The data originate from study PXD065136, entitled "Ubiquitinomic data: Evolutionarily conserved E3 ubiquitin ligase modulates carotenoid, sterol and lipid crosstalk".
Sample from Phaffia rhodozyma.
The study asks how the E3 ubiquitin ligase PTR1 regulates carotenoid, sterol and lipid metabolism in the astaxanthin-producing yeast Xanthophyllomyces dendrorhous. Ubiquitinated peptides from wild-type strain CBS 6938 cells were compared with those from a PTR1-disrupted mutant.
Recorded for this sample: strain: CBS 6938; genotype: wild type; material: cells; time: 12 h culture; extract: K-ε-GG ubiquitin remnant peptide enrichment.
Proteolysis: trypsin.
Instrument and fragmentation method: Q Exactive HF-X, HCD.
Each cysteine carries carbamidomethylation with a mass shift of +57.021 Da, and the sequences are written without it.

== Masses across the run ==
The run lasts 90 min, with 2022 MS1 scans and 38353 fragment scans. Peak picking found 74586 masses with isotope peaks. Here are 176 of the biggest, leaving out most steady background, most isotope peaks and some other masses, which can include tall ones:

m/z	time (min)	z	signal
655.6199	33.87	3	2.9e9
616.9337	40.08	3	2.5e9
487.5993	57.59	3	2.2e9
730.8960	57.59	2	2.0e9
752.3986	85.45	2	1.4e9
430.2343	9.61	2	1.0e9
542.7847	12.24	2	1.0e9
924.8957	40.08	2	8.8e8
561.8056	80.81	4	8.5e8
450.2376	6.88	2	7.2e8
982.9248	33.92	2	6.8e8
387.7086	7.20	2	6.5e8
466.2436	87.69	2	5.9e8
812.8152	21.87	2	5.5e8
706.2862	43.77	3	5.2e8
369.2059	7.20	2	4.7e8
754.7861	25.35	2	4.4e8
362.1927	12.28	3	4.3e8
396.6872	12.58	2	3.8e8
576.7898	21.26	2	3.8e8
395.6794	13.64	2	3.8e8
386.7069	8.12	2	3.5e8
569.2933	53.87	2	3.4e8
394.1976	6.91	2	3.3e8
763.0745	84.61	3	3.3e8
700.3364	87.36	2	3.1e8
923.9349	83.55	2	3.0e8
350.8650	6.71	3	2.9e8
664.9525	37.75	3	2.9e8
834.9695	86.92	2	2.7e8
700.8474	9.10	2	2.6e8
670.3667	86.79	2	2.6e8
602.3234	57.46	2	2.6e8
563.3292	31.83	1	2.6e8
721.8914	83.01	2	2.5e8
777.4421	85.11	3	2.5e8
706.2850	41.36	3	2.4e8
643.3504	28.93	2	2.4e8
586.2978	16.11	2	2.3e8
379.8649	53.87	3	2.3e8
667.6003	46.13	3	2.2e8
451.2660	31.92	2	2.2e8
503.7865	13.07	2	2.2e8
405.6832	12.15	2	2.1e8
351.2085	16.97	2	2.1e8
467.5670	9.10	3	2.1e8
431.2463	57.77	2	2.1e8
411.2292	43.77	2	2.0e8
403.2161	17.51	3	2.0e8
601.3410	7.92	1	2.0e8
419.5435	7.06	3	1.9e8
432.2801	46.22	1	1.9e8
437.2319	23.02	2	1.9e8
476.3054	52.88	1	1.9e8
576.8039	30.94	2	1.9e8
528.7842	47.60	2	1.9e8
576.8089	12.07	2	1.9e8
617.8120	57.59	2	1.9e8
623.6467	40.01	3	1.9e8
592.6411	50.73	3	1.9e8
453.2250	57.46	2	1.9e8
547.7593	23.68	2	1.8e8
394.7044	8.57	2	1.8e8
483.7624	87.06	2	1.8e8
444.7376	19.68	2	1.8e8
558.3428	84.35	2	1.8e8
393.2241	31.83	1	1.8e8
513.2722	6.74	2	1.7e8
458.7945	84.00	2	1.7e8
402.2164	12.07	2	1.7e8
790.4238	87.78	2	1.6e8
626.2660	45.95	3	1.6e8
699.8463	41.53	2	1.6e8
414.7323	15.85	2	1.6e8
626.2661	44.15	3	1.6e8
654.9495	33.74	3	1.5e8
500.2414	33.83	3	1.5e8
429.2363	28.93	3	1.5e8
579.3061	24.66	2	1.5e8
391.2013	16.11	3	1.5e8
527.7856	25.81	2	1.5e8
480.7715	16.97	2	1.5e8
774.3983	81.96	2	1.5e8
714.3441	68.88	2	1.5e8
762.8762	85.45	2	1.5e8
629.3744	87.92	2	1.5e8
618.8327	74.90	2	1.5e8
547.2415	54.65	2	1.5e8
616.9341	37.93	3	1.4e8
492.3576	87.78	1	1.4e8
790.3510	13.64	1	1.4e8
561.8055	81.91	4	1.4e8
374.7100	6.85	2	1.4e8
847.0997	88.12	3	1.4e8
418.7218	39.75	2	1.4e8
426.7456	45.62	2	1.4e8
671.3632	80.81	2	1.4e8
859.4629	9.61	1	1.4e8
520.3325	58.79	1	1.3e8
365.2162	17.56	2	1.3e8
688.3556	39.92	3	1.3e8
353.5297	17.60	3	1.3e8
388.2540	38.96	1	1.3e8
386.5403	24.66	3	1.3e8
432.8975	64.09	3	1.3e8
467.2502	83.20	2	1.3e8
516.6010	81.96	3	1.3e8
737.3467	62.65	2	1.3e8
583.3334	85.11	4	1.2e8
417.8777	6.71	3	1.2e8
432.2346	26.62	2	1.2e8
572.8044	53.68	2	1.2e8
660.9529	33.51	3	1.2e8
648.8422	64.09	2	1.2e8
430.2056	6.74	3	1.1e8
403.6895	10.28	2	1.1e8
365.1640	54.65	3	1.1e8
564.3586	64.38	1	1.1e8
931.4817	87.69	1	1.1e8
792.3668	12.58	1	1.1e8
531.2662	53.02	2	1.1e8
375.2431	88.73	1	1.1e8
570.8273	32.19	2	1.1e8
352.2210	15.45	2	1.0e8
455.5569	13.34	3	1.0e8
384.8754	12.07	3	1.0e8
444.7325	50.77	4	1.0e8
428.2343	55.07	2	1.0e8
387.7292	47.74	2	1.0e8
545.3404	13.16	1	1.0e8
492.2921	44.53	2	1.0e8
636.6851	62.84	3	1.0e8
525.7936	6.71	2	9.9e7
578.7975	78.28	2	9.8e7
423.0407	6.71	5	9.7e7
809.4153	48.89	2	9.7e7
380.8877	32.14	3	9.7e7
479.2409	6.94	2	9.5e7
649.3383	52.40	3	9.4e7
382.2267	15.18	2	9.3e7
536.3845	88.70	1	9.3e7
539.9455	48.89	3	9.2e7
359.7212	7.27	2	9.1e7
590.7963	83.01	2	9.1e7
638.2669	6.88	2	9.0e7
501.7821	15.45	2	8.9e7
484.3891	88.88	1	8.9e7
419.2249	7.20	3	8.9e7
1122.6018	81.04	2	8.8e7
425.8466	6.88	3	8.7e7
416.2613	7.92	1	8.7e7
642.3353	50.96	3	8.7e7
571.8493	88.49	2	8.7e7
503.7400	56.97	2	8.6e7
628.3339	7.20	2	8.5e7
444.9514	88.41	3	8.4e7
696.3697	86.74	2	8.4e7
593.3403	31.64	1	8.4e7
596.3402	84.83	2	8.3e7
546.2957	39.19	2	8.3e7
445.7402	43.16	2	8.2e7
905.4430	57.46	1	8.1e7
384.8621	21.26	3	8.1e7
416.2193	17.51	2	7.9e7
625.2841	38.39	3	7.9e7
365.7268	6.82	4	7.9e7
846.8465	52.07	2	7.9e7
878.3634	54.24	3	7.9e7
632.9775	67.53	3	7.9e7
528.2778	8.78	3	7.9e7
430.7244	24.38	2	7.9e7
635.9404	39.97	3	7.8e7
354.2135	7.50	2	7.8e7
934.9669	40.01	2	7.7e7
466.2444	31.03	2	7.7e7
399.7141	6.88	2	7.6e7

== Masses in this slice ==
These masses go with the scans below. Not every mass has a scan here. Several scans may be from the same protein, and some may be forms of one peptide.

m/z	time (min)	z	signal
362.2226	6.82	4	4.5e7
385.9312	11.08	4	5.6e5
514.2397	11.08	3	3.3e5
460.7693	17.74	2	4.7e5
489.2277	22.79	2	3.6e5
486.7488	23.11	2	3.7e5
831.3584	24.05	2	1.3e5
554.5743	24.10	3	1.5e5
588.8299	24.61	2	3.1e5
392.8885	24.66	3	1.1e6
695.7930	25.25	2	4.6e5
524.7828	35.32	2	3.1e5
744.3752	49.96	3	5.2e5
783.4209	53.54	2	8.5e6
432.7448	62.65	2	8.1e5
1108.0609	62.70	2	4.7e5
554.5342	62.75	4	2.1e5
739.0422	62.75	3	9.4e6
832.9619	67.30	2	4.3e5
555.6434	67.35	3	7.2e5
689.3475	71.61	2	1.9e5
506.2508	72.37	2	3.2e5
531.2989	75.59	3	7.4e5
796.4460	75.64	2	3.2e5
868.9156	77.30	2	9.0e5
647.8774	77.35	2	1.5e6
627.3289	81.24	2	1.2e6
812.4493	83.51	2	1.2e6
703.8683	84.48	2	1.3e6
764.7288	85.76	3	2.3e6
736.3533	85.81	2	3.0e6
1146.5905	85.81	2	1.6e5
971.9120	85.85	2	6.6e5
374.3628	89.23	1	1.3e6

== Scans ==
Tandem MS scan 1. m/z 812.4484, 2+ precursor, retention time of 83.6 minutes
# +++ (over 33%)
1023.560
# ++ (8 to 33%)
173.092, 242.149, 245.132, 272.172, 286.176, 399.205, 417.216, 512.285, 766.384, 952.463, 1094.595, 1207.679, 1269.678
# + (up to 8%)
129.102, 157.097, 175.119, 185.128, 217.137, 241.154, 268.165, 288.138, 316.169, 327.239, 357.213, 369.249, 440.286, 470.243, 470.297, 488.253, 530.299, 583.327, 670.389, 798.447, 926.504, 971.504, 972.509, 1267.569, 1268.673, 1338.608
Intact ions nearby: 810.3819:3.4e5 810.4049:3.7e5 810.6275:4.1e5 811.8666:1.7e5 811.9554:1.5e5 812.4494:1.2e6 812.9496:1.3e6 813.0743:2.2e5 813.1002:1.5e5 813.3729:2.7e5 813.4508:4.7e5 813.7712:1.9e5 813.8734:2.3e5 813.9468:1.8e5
Best candidate: TALMLAPGAQGVLEPR (99%)
Peak identities: 129.102 [internal-GV-CO], 157.097 [internal-GV], 173.092 [b2], 175.119 [y1], 185.128 [internal-AL], 217.137 [internal-LM-CO], 245.132 [internal-LM], 268.165 [b3-H2O], 272.172 [y2], 286.176 [b3], 316.169 [internal-ALM], 399.205 [b4-H2O], 417.216 [b4], 512.285 [y10^2], 530.299 [b5], 583.327 [b6-H2O], 670.389 [y6], 798.447 [y7], 926.504 [y9], 1023.560 [y10], 1094.595 [y11], 1207.679 [y12]

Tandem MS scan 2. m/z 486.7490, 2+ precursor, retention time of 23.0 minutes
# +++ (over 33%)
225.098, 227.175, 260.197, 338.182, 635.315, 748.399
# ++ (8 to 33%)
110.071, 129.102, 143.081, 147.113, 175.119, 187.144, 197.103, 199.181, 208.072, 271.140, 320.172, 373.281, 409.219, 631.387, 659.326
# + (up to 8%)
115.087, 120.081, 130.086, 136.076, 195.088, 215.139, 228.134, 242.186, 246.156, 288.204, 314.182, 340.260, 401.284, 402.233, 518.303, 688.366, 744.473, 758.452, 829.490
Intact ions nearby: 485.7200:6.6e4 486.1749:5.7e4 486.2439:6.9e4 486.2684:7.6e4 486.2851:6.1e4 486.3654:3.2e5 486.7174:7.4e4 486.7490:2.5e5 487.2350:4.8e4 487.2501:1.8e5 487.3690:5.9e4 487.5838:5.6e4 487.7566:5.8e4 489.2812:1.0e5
Best candidate: SHLPEAYR (98%)
Peak identities: 110.071 [imm(H)], 136.076 [imm(Y)], 175.119 [y1], 197.103 [a2], 225.098 [b2], 320.172 [b3-H2O], 338.182 [b3], 409.219 [y3], 635.315 [b6], 748.399 [y6]

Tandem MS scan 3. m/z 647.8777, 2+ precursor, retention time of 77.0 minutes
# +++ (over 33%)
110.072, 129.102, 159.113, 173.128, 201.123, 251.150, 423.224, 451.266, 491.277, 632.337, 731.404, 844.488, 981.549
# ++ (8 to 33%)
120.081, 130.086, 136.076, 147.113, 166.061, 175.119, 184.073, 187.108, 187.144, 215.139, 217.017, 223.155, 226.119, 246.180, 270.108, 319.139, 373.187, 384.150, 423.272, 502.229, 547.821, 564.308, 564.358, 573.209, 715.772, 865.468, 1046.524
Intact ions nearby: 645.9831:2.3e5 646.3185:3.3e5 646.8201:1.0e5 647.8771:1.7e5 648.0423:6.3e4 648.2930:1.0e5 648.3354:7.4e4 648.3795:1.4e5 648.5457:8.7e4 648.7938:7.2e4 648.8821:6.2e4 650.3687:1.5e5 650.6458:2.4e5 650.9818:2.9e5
Best candidate: SIIHLVTELNR (99%)
Peak identities: 110.072 [imm(H)], 173.128 [a2], 175.119 [y1], 201.123 [b2], 223.155 [internal-IH-CO], 251.150 [internal-IH], 423.272 [a4], 451.266 [b4], 491.277 [y8^2], 547.821 [y9^2], 632.337 [y5], 731.404 [y6], 844.488 [y7], 981.549 [y8]

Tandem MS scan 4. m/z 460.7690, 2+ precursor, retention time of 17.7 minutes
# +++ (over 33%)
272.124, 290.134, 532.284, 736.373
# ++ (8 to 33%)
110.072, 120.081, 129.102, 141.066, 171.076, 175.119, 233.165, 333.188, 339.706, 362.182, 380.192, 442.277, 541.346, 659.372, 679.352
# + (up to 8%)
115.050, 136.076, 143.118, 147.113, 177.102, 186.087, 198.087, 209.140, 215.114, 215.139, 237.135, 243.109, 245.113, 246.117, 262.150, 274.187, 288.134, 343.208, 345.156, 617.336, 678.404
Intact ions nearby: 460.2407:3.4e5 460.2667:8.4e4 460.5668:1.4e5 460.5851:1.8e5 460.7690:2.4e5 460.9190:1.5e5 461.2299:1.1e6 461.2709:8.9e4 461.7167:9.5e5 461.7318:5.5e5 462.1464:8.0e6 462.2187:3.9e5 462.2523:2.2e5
Best candidate: IEHVVPAR (99%)
Peak identities: 110.072 [imm(H)], 175.119 [y1], 215.139 [a2], 339.706 [y6^2], 343.208 [y3], 362.182 [b3-H2O], 380.192 [b3], 442.277 [y4], 541.346 [y5], 678.404 [y6]
Probable co-eluting peptide: GGAGFAQASR, 2+, precursor 461.23. Ions: 115.050 [b2], 186.087 [b3], 243.109 [b4], 262.150 [y2], 333.188 [y3], 532.284 [y5], 679.352 [y6], 736.373 [y7]

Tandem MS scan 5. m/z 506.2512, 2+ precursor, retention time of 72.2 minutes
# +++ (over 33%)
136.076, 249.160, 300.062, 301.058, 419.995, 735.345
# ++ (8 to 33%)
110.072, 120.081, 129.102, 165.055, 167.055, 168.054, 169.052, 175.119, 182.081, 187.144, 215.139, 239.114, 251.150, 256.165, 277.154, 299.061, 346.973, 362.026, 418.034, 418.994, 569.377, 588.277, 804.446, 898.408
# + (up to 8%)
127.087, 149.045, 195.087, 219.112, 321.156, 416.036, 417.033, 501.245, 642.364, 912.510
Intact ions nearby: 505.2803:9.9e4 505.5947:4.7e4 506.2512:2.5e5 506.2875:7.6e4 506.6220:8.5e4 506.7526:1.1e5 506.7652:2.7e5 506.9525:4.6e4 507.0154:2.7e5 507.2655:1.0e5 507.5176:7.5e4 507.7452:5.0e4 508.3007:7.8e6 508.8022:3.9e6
Best candidate: LYFSYYR (90%)
Peak identities: 120.081 [imm(F)], 136.076 [imm(Y)], 175.119 [y1], 249.160 [a2], 277.154 [b2], 321.156 [y2-NH3], 501.245 [y3], 588.277 [y4], 735.345 [y5], 898.408 [y6]

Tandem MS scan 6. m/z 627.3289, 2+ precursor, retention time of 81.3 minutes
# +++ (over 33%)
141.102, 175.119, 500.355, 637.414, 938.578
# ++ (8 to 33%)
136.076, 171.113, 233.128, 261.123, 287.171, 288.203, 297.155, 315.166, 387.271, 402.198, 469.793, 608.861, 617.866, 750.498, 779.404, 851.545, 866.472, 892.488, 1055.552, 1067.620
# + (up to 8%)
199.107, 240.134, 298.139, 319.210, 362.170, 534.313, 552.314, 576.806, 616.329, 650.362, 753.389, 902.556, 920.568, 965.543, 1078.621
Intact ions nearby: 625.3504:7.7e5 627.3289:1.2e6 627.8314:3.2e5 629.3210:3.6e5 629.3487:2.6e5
Best candidate: TPYIEQYLAR (99%)
Peak identities: 136.076 [imm(Y)], 171.113 [a2], 175.119 [y1], 199.107 [b2], 362.170 [b3], 576.806 [y9^2], 650.362 [y5], 779.404 [y6], 892.488 [y7], 1055.552 [y8]

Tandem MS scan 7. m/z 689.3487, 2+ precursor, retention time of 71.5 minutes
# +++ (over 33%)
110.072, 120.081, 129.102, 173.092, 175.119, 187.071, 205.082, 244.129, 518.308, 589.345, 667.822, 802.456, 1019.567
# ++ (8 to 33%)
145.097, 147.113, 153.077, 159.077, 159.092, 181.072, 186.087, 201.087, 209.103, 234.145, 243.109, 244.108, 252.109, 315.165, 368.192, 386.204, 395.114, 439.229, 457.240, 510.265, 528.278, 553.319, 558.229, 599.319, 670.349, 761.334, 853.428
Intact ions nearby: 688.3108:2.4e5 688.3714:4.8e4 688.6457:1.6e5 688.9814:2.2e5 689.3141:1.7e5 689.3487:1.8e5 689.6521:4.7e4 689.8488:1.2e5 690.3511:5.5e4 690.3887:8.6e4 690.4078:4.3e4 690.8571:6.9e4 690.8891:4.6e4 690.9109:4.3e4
Best candidate: EGFNQNVAPVFR (90%)
Peak identities: 120.081 [imm(F)], 159.077 [a2], 175.119 [y1], 187.071 [b2], 518.308 [y4], 558.229 [b5-H2O], 589.345 [y5], 802.456 [y7]

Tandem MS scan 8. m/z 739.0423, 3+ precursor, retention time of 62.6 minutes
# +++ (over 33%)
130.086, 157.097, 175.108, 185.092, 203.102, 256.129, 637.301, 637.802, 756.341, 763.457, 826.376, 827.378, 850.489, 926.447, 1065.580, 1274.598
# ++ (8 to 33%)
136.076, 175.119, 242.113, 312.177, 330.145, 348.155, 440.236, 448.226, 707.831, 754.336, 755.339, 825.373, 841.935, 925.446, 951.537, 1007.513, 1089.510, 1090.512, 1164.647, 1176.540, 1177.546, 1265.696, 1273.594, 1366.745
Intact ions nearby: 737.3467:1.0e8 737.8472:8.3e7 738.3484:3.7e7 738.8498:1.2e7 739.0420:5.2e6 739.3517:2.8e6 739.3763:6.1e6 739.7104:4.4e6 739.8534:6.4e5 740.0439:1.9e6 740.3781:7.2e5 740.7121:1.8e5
Best candidate: TTASTAGMQTTVNTSPLLQHR (99%)
Peak identities: 175.108 [a2], 175.119 [y1], 185.092 [b2-H2O], 203.102 [b2], 256.129 [b3-H2O], 312.177 [y2], 440.236 [y3], 763.457 [y6], 841.935 [y15^2], 850.489 [y7], 951.537 [y8], 1065.580 [y9], 1164.647 [y10], 1265.696 [y11], 1366.745 [y12]

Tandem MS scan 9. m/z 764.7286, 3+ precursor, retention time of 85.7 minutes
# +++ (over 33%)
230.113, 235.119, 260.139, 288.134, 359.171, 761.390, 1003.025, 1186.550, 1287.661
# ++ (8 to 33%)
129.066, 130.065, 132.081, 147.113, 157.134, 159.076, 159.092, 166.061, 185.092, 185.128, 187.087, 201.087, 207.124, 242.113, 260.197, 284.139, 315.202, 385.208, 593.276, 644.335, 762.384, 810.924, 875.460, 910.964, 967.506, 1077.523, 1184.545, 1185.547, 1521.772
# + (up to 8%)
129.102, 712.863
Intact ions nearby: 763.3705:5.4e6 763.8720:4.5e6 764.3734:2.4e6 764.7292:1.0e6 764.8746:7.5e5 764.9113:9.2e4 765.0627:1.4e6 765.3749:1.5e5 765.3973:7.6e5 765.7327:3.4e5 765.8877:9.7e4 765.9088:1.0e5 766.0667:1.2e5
Best candidate: TWAIAEVPHPLSDLPCSSALK (99%)
Peak identities: 129.102 [y1-H2O], 147.113 [y1], 157.134 [internal-AI-CO], 159.076 [internal-SA], 159.092 [imm(W)], 185.128 [internal-AI], 201.087 [internal-AE], 207.124 [internal-PH-CO], 235.119 [internal-PH], 260.139 [a2], 260.197 [y2], 288.134 [b2], 359.171 [b3], 385.208 [internal-AIAE], 644.335 [y12^2], 712.863 [y13^2], 761.390 [y14^2], 762.384 [y7], 810.924 [y15^2], 875.460 [y8], 910.964 [y17^2], 967.506 [y18^2], 1003.025 [y19^2], 1077.523 [y10], 1287.661 [y12], 1521.772 [y14]

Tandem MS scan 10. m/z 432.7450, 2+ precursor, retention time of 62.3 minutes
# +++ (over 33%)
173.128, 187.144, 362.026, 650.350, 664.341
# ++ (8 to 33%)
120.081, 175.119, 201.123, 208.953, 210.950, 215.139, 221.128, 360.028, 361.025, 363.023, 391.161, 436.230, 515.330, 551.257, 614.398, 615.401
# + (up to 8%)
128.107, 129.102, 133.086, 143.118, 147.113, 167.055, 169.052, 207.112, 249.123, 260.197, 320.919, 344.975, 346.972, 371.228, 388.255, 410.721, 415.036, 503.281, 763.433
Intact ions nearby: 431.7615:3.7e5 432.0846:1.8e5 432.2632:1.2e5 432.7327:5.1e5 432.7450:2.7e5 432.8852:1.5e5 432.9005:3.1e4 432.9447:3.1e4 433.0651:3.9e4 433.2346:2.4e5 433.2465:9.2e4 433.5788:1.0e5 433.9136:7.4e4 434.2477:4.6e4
Best candidate: TLFDQIK (99%)
Peak identities: 120.081 [imm(F)], 129.102 [y1-H2O], 147.113 [y1], 187.144 [a2], 215.139 [b2], 260.197 [y2], 371.228 [y3-NH3], 388.255 [y3], 391.161 [internal-FDQ], 503.281 [y4], 650.350 [y5], 763.433 [y6]

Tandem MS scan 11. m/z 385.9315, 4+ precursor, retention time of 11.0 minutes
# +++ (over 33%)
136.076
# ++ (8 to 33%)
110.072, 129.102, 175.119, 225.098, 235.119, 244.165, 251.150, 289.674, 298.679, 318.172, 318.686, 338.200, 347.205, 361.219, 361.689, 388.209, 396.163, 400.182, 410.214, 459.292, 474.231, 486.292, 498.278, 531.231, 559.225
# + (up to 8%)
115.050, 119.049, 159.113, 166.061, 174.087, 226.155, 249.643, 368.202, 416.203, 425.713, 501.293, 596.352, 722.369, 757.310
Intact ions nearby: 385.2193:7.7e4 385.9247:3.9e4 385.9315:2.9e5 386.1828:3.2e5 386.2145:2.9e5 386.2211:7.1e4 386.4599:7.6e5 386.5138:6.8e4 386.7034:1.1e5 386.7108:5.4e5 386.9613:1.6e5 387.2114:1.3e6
Best candidate: HSGNYYPSHHVSR (99%)
Peak identities: 110.072 [imm(H)], 136.076 [imm(Y)], 175.119 [y1], 225.098 [b2], 249.643 [y4^2], 318.172 [y5^2], 361.219 [y3], 361.689 [y6^2], 396.163 [b4], 410.214 [y7^2], 498.278 [y4], 531.231 [a5], 559.225 [b5], 722.369 [y6]

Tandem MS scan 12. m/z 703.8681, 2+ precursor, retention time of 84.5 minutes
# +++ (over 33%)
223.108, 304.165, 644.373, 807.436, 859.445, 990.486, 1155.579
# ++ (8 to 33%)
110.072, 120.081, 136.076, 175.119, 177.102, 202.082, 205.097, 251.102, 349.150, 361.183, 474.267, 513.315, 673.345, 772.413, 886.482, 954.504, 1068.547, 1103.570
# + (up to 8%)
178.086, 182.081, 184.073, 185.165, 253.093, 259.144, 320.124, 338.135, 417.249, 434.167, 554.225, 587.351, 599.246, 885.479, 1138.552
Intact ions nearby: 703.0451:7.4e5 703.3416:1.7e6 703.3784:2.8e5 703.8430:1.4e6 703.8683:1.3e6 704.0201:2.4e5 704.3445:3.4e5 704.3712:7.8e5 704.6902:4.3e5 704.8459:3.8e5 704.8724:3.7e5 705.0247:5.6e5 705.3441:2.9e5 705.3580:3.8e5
Best candidate: GFVIMSVCPIQR (99%)
Peak identities: 120.081 [imm(F)], 175.119 [y1], 177.102 [a2], 205.097 [b2], 304.165 [b3], 417.249 [b4], 513.315 [y4], 673.345 [y5], 772.413 [y6], 859.445 [y7], 990.486 [y8], 1103.570 [y9]

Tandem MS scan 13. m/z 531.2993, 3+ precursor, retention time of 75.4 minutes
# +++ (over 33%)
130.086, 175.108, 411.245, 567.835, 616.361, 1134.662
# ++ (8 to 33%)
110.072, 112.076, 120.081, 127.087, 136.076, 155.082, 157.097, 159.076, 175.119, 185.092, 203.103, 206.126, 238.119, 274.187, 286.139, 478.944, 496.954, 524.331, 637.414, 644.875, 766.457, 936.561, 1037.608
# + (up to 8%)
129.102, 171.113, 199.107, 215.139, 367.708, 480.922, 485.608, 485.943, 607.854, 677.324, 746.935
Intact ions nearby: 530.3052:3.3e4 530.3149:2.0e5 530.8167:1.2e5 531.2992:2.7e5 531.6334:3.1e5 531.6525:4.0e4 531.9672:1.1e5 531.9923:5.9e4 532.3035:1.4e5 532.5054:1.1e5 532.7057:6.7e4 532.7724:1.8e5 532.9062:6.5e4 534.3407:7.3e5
Best candidate: TTTGPPTGLELIHVR (99%)
Peak identities: 110.072 [imm(H)], 127.087 [internal-GP-CO], 155.082 [internal-GP], 159.076 [internal-TG], 171.113 [internal-GL], 175.108 [a2], 175.119 [y1], 185.092 [b2-H2O], 199.107 [internal-PT], 203.103 [b2], 206.126 [y3^2], 274.187 [y2], 286.139 [b3-H2O], 411.245 [y3], 524.331 [y4], 567.835 [y10^2], 607.854 [y11-NH3^2], 616.361 [y11^2], 637.414 [y5], 644.875 [y12^2], 766.457 [y6], 936.561 [y8], 1037.608 [y9], 1134.662 [y10]

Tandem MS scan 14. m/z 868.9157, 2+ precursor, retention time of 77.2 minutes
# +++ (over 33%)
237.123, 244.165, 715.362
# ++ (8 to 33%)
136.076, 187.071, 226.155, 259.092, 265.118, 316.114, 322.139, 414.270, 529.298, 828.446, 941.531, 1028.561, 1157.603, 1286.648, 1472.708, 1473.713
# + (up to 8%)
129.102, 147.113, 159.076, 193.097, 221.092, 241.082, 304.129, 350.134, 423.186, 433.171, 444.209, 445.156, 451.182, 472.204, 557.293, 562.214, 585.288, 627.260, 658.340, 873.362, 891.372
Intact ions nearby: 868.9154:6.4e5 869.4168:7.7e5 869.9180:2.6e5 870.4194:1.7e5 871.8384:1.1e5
Best candidate: TYGEEESLIGEDGLPK (99%)
Peak identities: 129.102 [y1-H2O], 136.076 [imm(Y)], 147.113 [y1], 159.076 [internal-GE-CO], 187.071 [internal-GE], 193.097 [internal-YG-CO], 221.092 [internal-YG], 226.155 [y2-H2O], 237.123 [a2], 241.082 [internal-EE-H2O], 244.165 [y2], 259.092 [internal-EE], 265.118 [b2], 304.129 [b3-H2O], 316.114 [internal-GEE], 322.139 [b3], 350.134 [internal-YGE], 414.270 [y4], 423.186 [a4], 433.171 [b4-H2O], 445.156 [internal-GEEE], 451.182 [b4], 529.298 [y5], 562.214 [b5-H2O], 658.340 [y6], 715.362 [y7], 828.446 [y8], 891.372 [b8-H2O], 941.531 [y9], 1028.561 [y10], 1157.603 [y11], 1286.648 [y12], 1472.708 [y14], 1473.713 [y14 isotope]

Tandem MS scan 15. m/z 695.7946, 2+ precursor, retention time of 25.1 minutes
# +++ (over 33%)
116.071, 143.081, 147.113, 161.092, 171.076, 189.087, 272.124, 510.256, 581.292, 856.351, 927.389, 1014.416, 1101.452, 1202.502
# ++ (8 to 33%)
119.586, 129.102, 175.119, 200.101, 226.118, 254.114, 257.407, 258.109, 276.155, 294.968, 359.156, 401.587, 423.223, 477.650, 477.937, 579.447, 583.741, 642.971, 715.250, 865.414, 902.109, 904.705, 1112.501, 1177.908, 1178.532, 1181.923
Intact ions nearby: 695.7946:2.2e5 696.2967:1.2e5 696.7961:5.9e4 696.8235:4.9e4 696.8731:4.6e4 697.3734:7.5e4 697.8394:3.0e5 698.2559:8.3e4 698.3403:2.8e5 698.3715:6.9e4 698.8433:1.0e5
Best candidate: STTSSACDASFEK (99%)
Peak identities: 129.102 [y1-H2O], 147.113 [y1], 161.092 [a2], 171.076 [b2-H2O], 189.087 [b2], 272.124 [b3-H2O], 276.155 [y2], 359.156 [b4-H2O], 423.223 [y3], 510.256 [y4], 581.292 [y5], 856.351 [y7], 927.389 [y8], 1014.416 [y9], 1101.452 [y10], 1202.502 [y11]

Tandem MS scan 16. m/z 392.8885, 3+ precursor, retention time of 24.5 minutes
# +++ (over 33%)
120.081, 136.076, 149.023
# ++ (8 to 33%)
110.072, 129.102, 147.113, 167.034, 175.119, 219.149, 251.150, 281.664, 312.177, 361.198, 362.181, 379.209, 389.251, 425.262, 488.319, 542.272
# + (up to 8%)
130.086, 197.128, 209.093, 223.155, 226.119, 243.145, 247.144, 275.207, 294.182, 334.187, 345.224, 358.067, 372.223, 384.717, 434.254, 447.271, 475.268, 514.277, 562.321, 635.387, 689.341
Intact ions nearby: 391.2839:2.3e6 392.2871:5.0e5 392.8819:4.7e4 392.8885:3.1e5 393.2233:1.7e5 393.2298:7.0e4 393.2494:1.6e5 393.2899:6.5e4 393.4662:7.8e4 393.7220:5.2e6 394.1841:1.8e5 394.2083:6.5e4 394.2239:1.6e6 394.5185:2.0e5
Best candidate: HLQYFVNKK (99%)
Peak identities: 110.072 [imm(H)], 120.081 [imm(F)], 129.102 [y1-H2O], 130.086 [y1-NH3], 136.076 [imm(Y)], 147.113 [y1], 219.149 [internal-FV-CO], 223.155 [a2], 243.145 [internal-NK], 247.144 [internal-FV], 251.150 [b2], 275.207 [y2], 361.198 [b3-H2O], 362.181 [b3-NH3], 372.223 [y3-NH3], 379.209 [b3], 389.251 [y3], 488.319 [y4], 514.277 [a4], 542.272 [b4], 635.387 [y5], 689.341 [b5]

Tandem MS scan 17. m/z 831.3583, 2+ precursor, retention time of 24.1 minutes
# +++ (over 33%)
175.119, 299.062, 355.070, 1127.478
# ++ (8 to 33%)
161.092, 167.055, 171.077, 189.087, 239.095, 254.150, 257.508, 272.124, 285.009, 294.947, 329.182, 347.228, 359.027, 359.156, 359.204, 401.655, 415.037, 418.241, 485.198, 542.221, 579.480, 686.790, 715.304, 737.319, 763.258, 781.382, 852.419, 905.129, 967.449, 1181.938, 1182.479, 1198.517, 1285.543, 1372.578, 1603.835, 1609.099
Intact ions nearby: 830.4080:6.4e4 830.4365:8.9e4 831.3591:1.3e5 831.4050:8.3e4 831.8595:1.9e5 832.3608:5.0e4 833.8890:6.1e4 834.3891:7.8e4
Against scan 15, this peptide measures about 271.13 Da heavier. Shared peaks include scan 15's b2. Moved by the same mass: that scan's y1 to 418.241 (y3 here), y4 to 781.382 (y6 here), y5 to 852.419 (y7 here), y7 to 1127.478 (y9 here), y8 to 1198.517 (y10 here).
Best candidate: STTSSACDASFEKDR (99%)
Peak identities: 161.092 [a2], 171.077 [b2-H2O], 175.119 [y1], 189.087 [b2], 272.124 [b3-H2O], 359.156 [b4-H2O], 418.241 [y3], 686.790 [b13^2], 737.319 [y13^2], 781.382 [y6], 852.419 [y7], 967.449 [y8], 1127.478 [y9], 1198.517 [y10], 1285.543 [y11], 1372.578 [b13]

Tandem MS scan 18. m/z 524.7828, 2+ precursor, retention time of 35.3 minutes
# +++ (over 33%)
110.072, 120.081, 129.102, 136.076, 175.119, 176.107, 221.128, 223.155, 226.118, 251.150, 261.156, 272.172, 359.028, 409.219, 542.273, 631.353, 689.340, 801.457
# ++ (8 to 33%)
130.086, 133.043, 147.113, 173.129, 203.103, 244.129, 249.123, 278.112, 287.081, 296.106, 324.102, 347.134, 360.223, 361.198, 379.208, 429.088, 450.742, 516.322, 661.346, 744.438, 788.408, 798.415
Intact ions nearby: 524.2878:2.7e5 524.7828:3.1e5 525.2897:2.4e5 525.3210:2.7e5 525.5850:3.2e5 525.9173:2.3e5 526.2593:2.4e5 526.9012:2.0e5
Against scan 16, the neutral mass is about 128.09 Da lighter. Shared peaks include that scan's b2, b3, b4, b5 and y1. Shifted by that mass: that scan's y3 to 261.156 (y2 here), y4 to 360.223 (y3 here).
Best candidate: HLQYFVNK (99%)
Peak identities: 110.072 [imm(H)], 120.081 [imm(F)], 129.102 [y1-H2O], 130.086 [y1-NH3], 136.076 [imm(Y)], 147.113 [y1], 223.155 [a2], 244.129 [y2-NH3], 251.150 [b2], 261.156 [y2], 360.223 [y3], 361.198 [b3-H2O], 379.208 [b3], 542.273 [b4], 661.346 [a5], 689.340 [b5], 788.408 [b6], 798.415 [y6]

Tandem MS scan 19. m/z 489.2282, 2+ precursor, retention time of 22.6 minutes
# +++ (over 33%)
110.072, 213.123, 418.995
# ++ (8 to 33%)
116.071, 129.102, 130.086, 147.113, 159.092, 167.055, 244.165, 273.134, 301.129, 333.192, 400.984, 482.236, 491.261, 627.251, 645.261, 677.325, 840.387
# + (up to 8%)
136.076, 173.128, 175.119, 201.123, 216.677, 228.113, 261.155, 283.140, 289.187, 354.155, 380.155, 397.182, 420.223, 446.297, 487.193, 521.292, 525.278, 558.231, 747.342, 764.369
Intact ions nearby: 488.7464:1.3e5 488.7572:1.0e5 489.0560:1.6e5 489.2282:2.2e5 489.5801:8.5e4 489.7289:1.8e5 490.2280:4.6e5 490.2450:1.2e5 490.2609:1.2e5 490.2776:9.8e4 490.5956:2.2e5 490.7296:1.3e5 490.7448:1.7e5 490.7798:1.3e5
Best candidate: HYADASWK (99%)
Peak identities: 110.072 [imm(H)], 129.102 [y1-H2O], 130.086 [y1-NH3], 136.076 [imm(Y)], 147.113 [y1], 159.092 [imm(W)], 273.134 [a2], 301.129 [b2], 333.192 [y2], 354.155 [b3-H2O], 420.223 [y3], 487.193 [b4], 491.261 [y4], 558.231 [b5], 627.251 [b6-H2O], 645.261 [b6], 677.325 [y6], 840.387 [y7]

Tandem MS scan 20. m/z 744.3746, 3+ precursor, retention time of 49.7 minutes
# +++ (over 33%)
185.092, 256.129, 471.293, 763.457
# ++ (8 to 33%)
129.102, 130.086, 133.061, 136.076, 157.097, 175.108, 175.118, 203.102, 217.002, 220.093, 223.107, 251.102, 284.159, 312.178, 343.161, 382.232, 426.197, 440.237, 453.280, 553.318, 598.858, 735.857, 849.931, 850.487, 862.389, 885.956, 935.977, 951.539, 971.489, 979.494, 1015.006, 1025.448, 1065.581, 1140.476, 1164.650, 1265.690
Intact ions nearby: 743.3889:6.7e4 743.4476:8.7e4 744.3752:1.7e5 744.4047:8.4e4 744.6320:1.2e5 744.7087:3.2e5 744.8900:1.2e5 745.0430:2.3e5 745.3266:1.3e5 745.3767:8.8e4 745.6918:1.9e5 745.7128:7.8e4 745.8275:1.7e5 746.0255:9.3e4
Against scan 8, this peptide measures about 16.00 Da heavier. Shared peaks include that scan's y2, y3, y6, y7, y8, y9, y10 and y11. Shifted by that mass, divided by the ion's charge: that scan's y15^2 to 849.931.
Best candidate: TTASTAGM[Oxidation]QTTVNTSPLLQHR (99%)
Peak identities: 175.108 [a2], 175.118 [y1], 185.092 [b2-H2O], 203.102 [b2], 256.129 [b3-H2O], 312.178 [y2], 343.161 [b4-H2O], 382.232 [y6^2], 440.237 [y3], 553.318 [y4], 763.457 [y6], 849.931 [y15^2], 850.487 [y7], 935.977 [y17^2], 951.539 [y8], 979.494 [y18^2], 1015.006 [y19^2], 1065.581 [y9], 1164.650 [y10], 1265.690 [y11]

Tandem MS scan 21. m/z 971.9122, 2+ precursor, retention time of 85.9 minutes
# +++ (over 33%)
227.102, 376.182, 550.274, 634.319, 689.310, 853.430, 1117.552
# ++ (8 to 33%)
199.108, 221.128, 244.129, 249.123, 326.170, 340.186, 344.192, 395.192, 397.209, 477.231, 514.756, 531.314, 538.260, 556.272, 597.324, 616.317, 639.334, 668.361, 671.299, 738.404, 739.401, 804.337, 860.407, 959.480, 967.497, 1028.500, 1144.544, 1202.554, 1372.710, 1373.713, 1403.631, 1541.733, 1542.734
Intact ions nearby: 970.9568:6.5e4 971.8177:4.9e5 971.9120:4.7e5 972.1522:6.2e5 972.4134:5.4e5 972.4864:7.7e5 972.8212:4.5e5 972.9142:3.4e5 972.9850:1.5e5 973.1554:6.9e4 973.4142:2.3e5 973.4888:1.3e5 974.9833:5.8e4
Best candidate: TFMCGSDGNLYEMVYR (90%)
Peak identities: 221.128 [a2], 249.123 [b2], 860.407 [y6], 1144.544 [y9], 1403.631 [y12]

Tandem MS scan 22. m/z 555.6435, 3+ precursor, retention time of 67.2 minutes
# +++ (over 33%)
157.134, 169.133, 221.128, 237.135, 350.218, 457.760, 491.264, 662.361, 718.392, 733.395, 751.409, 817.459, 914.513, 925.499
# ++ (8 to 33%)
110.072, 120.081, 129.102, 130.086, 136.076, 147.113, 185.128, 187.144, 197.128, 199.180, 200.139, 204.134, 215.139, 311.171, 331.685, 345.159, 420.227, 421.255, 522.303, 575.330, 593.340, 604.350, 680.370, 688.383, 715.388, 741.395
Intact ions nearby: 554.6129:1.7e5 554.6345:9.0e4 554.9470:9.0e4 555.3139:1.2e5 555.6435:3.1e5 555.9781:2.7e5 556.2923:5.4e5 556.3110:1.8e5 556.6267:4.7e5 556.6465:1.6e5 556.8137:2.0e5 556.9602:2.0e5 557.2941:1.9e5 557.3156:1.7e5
Best candidate: VHIATASAPVNIACIK (99%)
Peak identities: 110.072 [imm(H)], 129.102 [y1-H2O], 130.086 [y1-NH3], 147.113 [y1], 157.134 [internal-IA-CO], 169.133 [internal-PV-CO], 185.128 [internal-IA], 197.128 [internal-PV], 237.135 [b2], 311.171 [internal-PVN], 331.685 [b7-H2O^2], 345.159 [internal-IAC], 350.218 [b3], 420.227 [y3], 421.255 [b4], 457.760 [y8^2], 491.264 [y4], 522.303 [b5], 575.330 [b6-H2O], 593.340 [b6], 604.350 [y5], 662.361 [b7-H2O], 680.370 [b7], 718.392 [y6], 733.395 [b8-H2O], 751.409 [b8], 817.459 [y7], 914.513 [y8]

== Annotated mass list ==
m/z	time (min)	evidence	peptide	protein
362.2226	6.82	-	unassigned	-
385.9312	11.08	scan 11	HSGNYYPSHHVSR	5'-3' exoribonuclease 1 (A0A0F7SRN3)
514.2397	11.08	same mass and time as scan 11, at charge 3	HSGNYYPSHHVSR	5'-3' exoribonuclease 1 (A0A0F7SRN3)
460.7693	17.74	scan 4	IEHVVPAR	Diphosphomevalonate decarboxylase (A0A0F7SN57)
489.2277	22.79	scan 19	HYADASWK	5'-3' exoribonuclease 1 (A0A0F7SRN3)
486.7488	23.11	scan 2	SHLPEAYR	5'-3' exoribonuclease 1 (A0A0F7SRN3)
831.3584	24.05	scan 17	STTSSACDASFEKDR	Diphosphomevalonate decarboxylase (A0A0F7SN57)
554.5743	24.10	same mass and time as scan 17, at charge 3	STTSSACDASFEKDR	Diphosphomevalonate decarboxylase (A0A0F7SN57)
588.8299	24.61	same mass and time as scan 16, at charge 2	HLQYFVNKK	5'-3' exoribonuclease 1 (A0A0F7SRN3)
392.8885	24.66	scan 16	HLQYFVNKK	5'-3' exoribonuclease 1 (A0A0F7SRN3)
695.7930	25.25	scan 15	STTSSACDASFEK	Diphosphomevalonate decarboxylase (A0A0F7SN57)
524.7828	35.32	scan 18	HLQYFVNK	5'-3' exoribonuclease 1 (A0A0F7SRN3)
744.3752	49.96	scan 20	TTASTAGM[Oxidation]QTTVNTSPLLQHR	Diphosphomevalonate decarboxylase (A0A0F7SN57)
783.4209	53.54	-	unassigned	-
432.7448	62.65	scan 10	TLFDQIK	5'-3' exoribonuclease 1 (A0A0F7SRN3)
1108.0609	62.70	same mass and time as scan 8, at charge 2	TTASTAGMQTTVNTSPLLQHR	Diphosphomevalonate decarboxylase (A0A0F7SN57)
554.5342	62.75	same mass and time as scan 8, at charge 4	TTASTAGMQTTVNTSPLLQHR	Diphosphomevalonate decarboxylase (A0A0F7SN57)
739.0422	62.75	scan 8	TTASTAGMQTTVNTSPLLQHR	Diphosphomevalonate decarboxylase (A0A0F7SN57)
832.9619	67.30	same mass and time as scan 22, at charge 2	VHIATASAPVNIACIK	Diphosphomevalonate decarboxylase (A0A0F7SN57)
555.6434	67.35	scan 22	VHIATASAPVNIACIK	Diphosphomevalonate decarboxylase (A0A0F7SN57)
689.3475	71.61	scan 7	EGFNQNVAPVFR	Diphosphomevalonate decarboxylase (A0A0F7SN57)
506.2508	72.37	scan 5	LYFSYYR	Nuclear pore complex, Nup155 component (D Nup154, sc Nup157/Nup170) (A0A0F7SWC5)
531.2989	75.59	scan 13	TTTGPPTGLELIHVR	Nuclear pore complex, Nup155 component (D Nup154, sc Nup157/Nup170) (A0A0F7SWC5)
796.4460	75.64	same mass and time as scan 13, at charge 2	TTTGPPTGLELIHVR	Nuclear pore complex, Nup155 component (D Nup154, sc Nup157/Nup170) (A0A0F7SWC5)
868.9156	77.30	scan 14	TYGEEESLIGEDGLPK	Diphosphomevalonate decarboxylase (A0A0F7SN57)
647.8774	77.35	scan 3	SIIHLVTELNR	Diphosphomevalonate decarboxylase (A0A0F7SN57)
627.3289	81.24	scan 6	TPYIEQYLAR	Nuclear pore complex, Nup155 component (D Nup154, sc Nup157/Nup170) (A0A0F7SWC5)
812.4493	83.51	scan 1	TALMLAPGAQGVLEPR	Nuclear pore complex, Nup155 component (D Nup154, sc Nup157/Nup170) (A0A0F7SWC5)
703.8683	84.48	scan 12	GFVIMSVCPIQR	Nuclear pore complex, Nup155 component (D Nup154, sc Nup157/Nup170) (A0A0F7SWC5)
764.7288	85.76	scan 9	TWAIAEVPHPLSDLPCSSALK	Nuclear pore complex, Nup155 component (D Nup154, sc Nup157/Nup170) (A0A0F7SWC5)
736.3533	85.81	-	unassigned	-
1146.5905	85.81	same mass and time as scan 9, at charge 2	TWAIAEVPHPLSDLPCSSALK	Nuclear pore complex, Nup155 component (D Nup154, sc Nup157/Nup170) (A0A0F7SWC5)
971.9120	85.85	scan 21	TFMCGSDGNLYEMVYR	Nuclear pore complex, Nup155 component (D Nup154, sc Nup157/Nup170) (A0A0F7SWC5)
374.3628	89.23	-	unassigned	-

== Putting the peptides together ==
- Scans 1, 5, 6, 9, 12, 13 and 21: 7 peptides of Nuclear pore complex, Nup155 component (D Nup154, sc Nup157/Nup170) (A0A0F7SWC5, Phaffia rhodozyma). These scans cover residues 261-276, 364-391, 410-416, 424-438, 574-594 and 1091-1100 of its 1418 residues.
- Scans 2, 10, 11, 16, 18 and 19: 6 peptides of 5'-3' exoribonuclease 1 (A0A0F7SRN3, Phaffia rhodozyma). These scans cover residues 148-156, 368-375, 408-414, 649-656 and 1019-1031 of its 1449 residues.
- Scans 3, 4, 7, 8, 14, 15, 17, 20 and 22: 8 peptides of Diphosphomevalonate decarboxylase (A0A0F7SN57, Phaffia rhodozyma). These scans cover residues 2-17, 45-59, 205-233, 280-290, 353-364 and 382-397 of its 401 residues.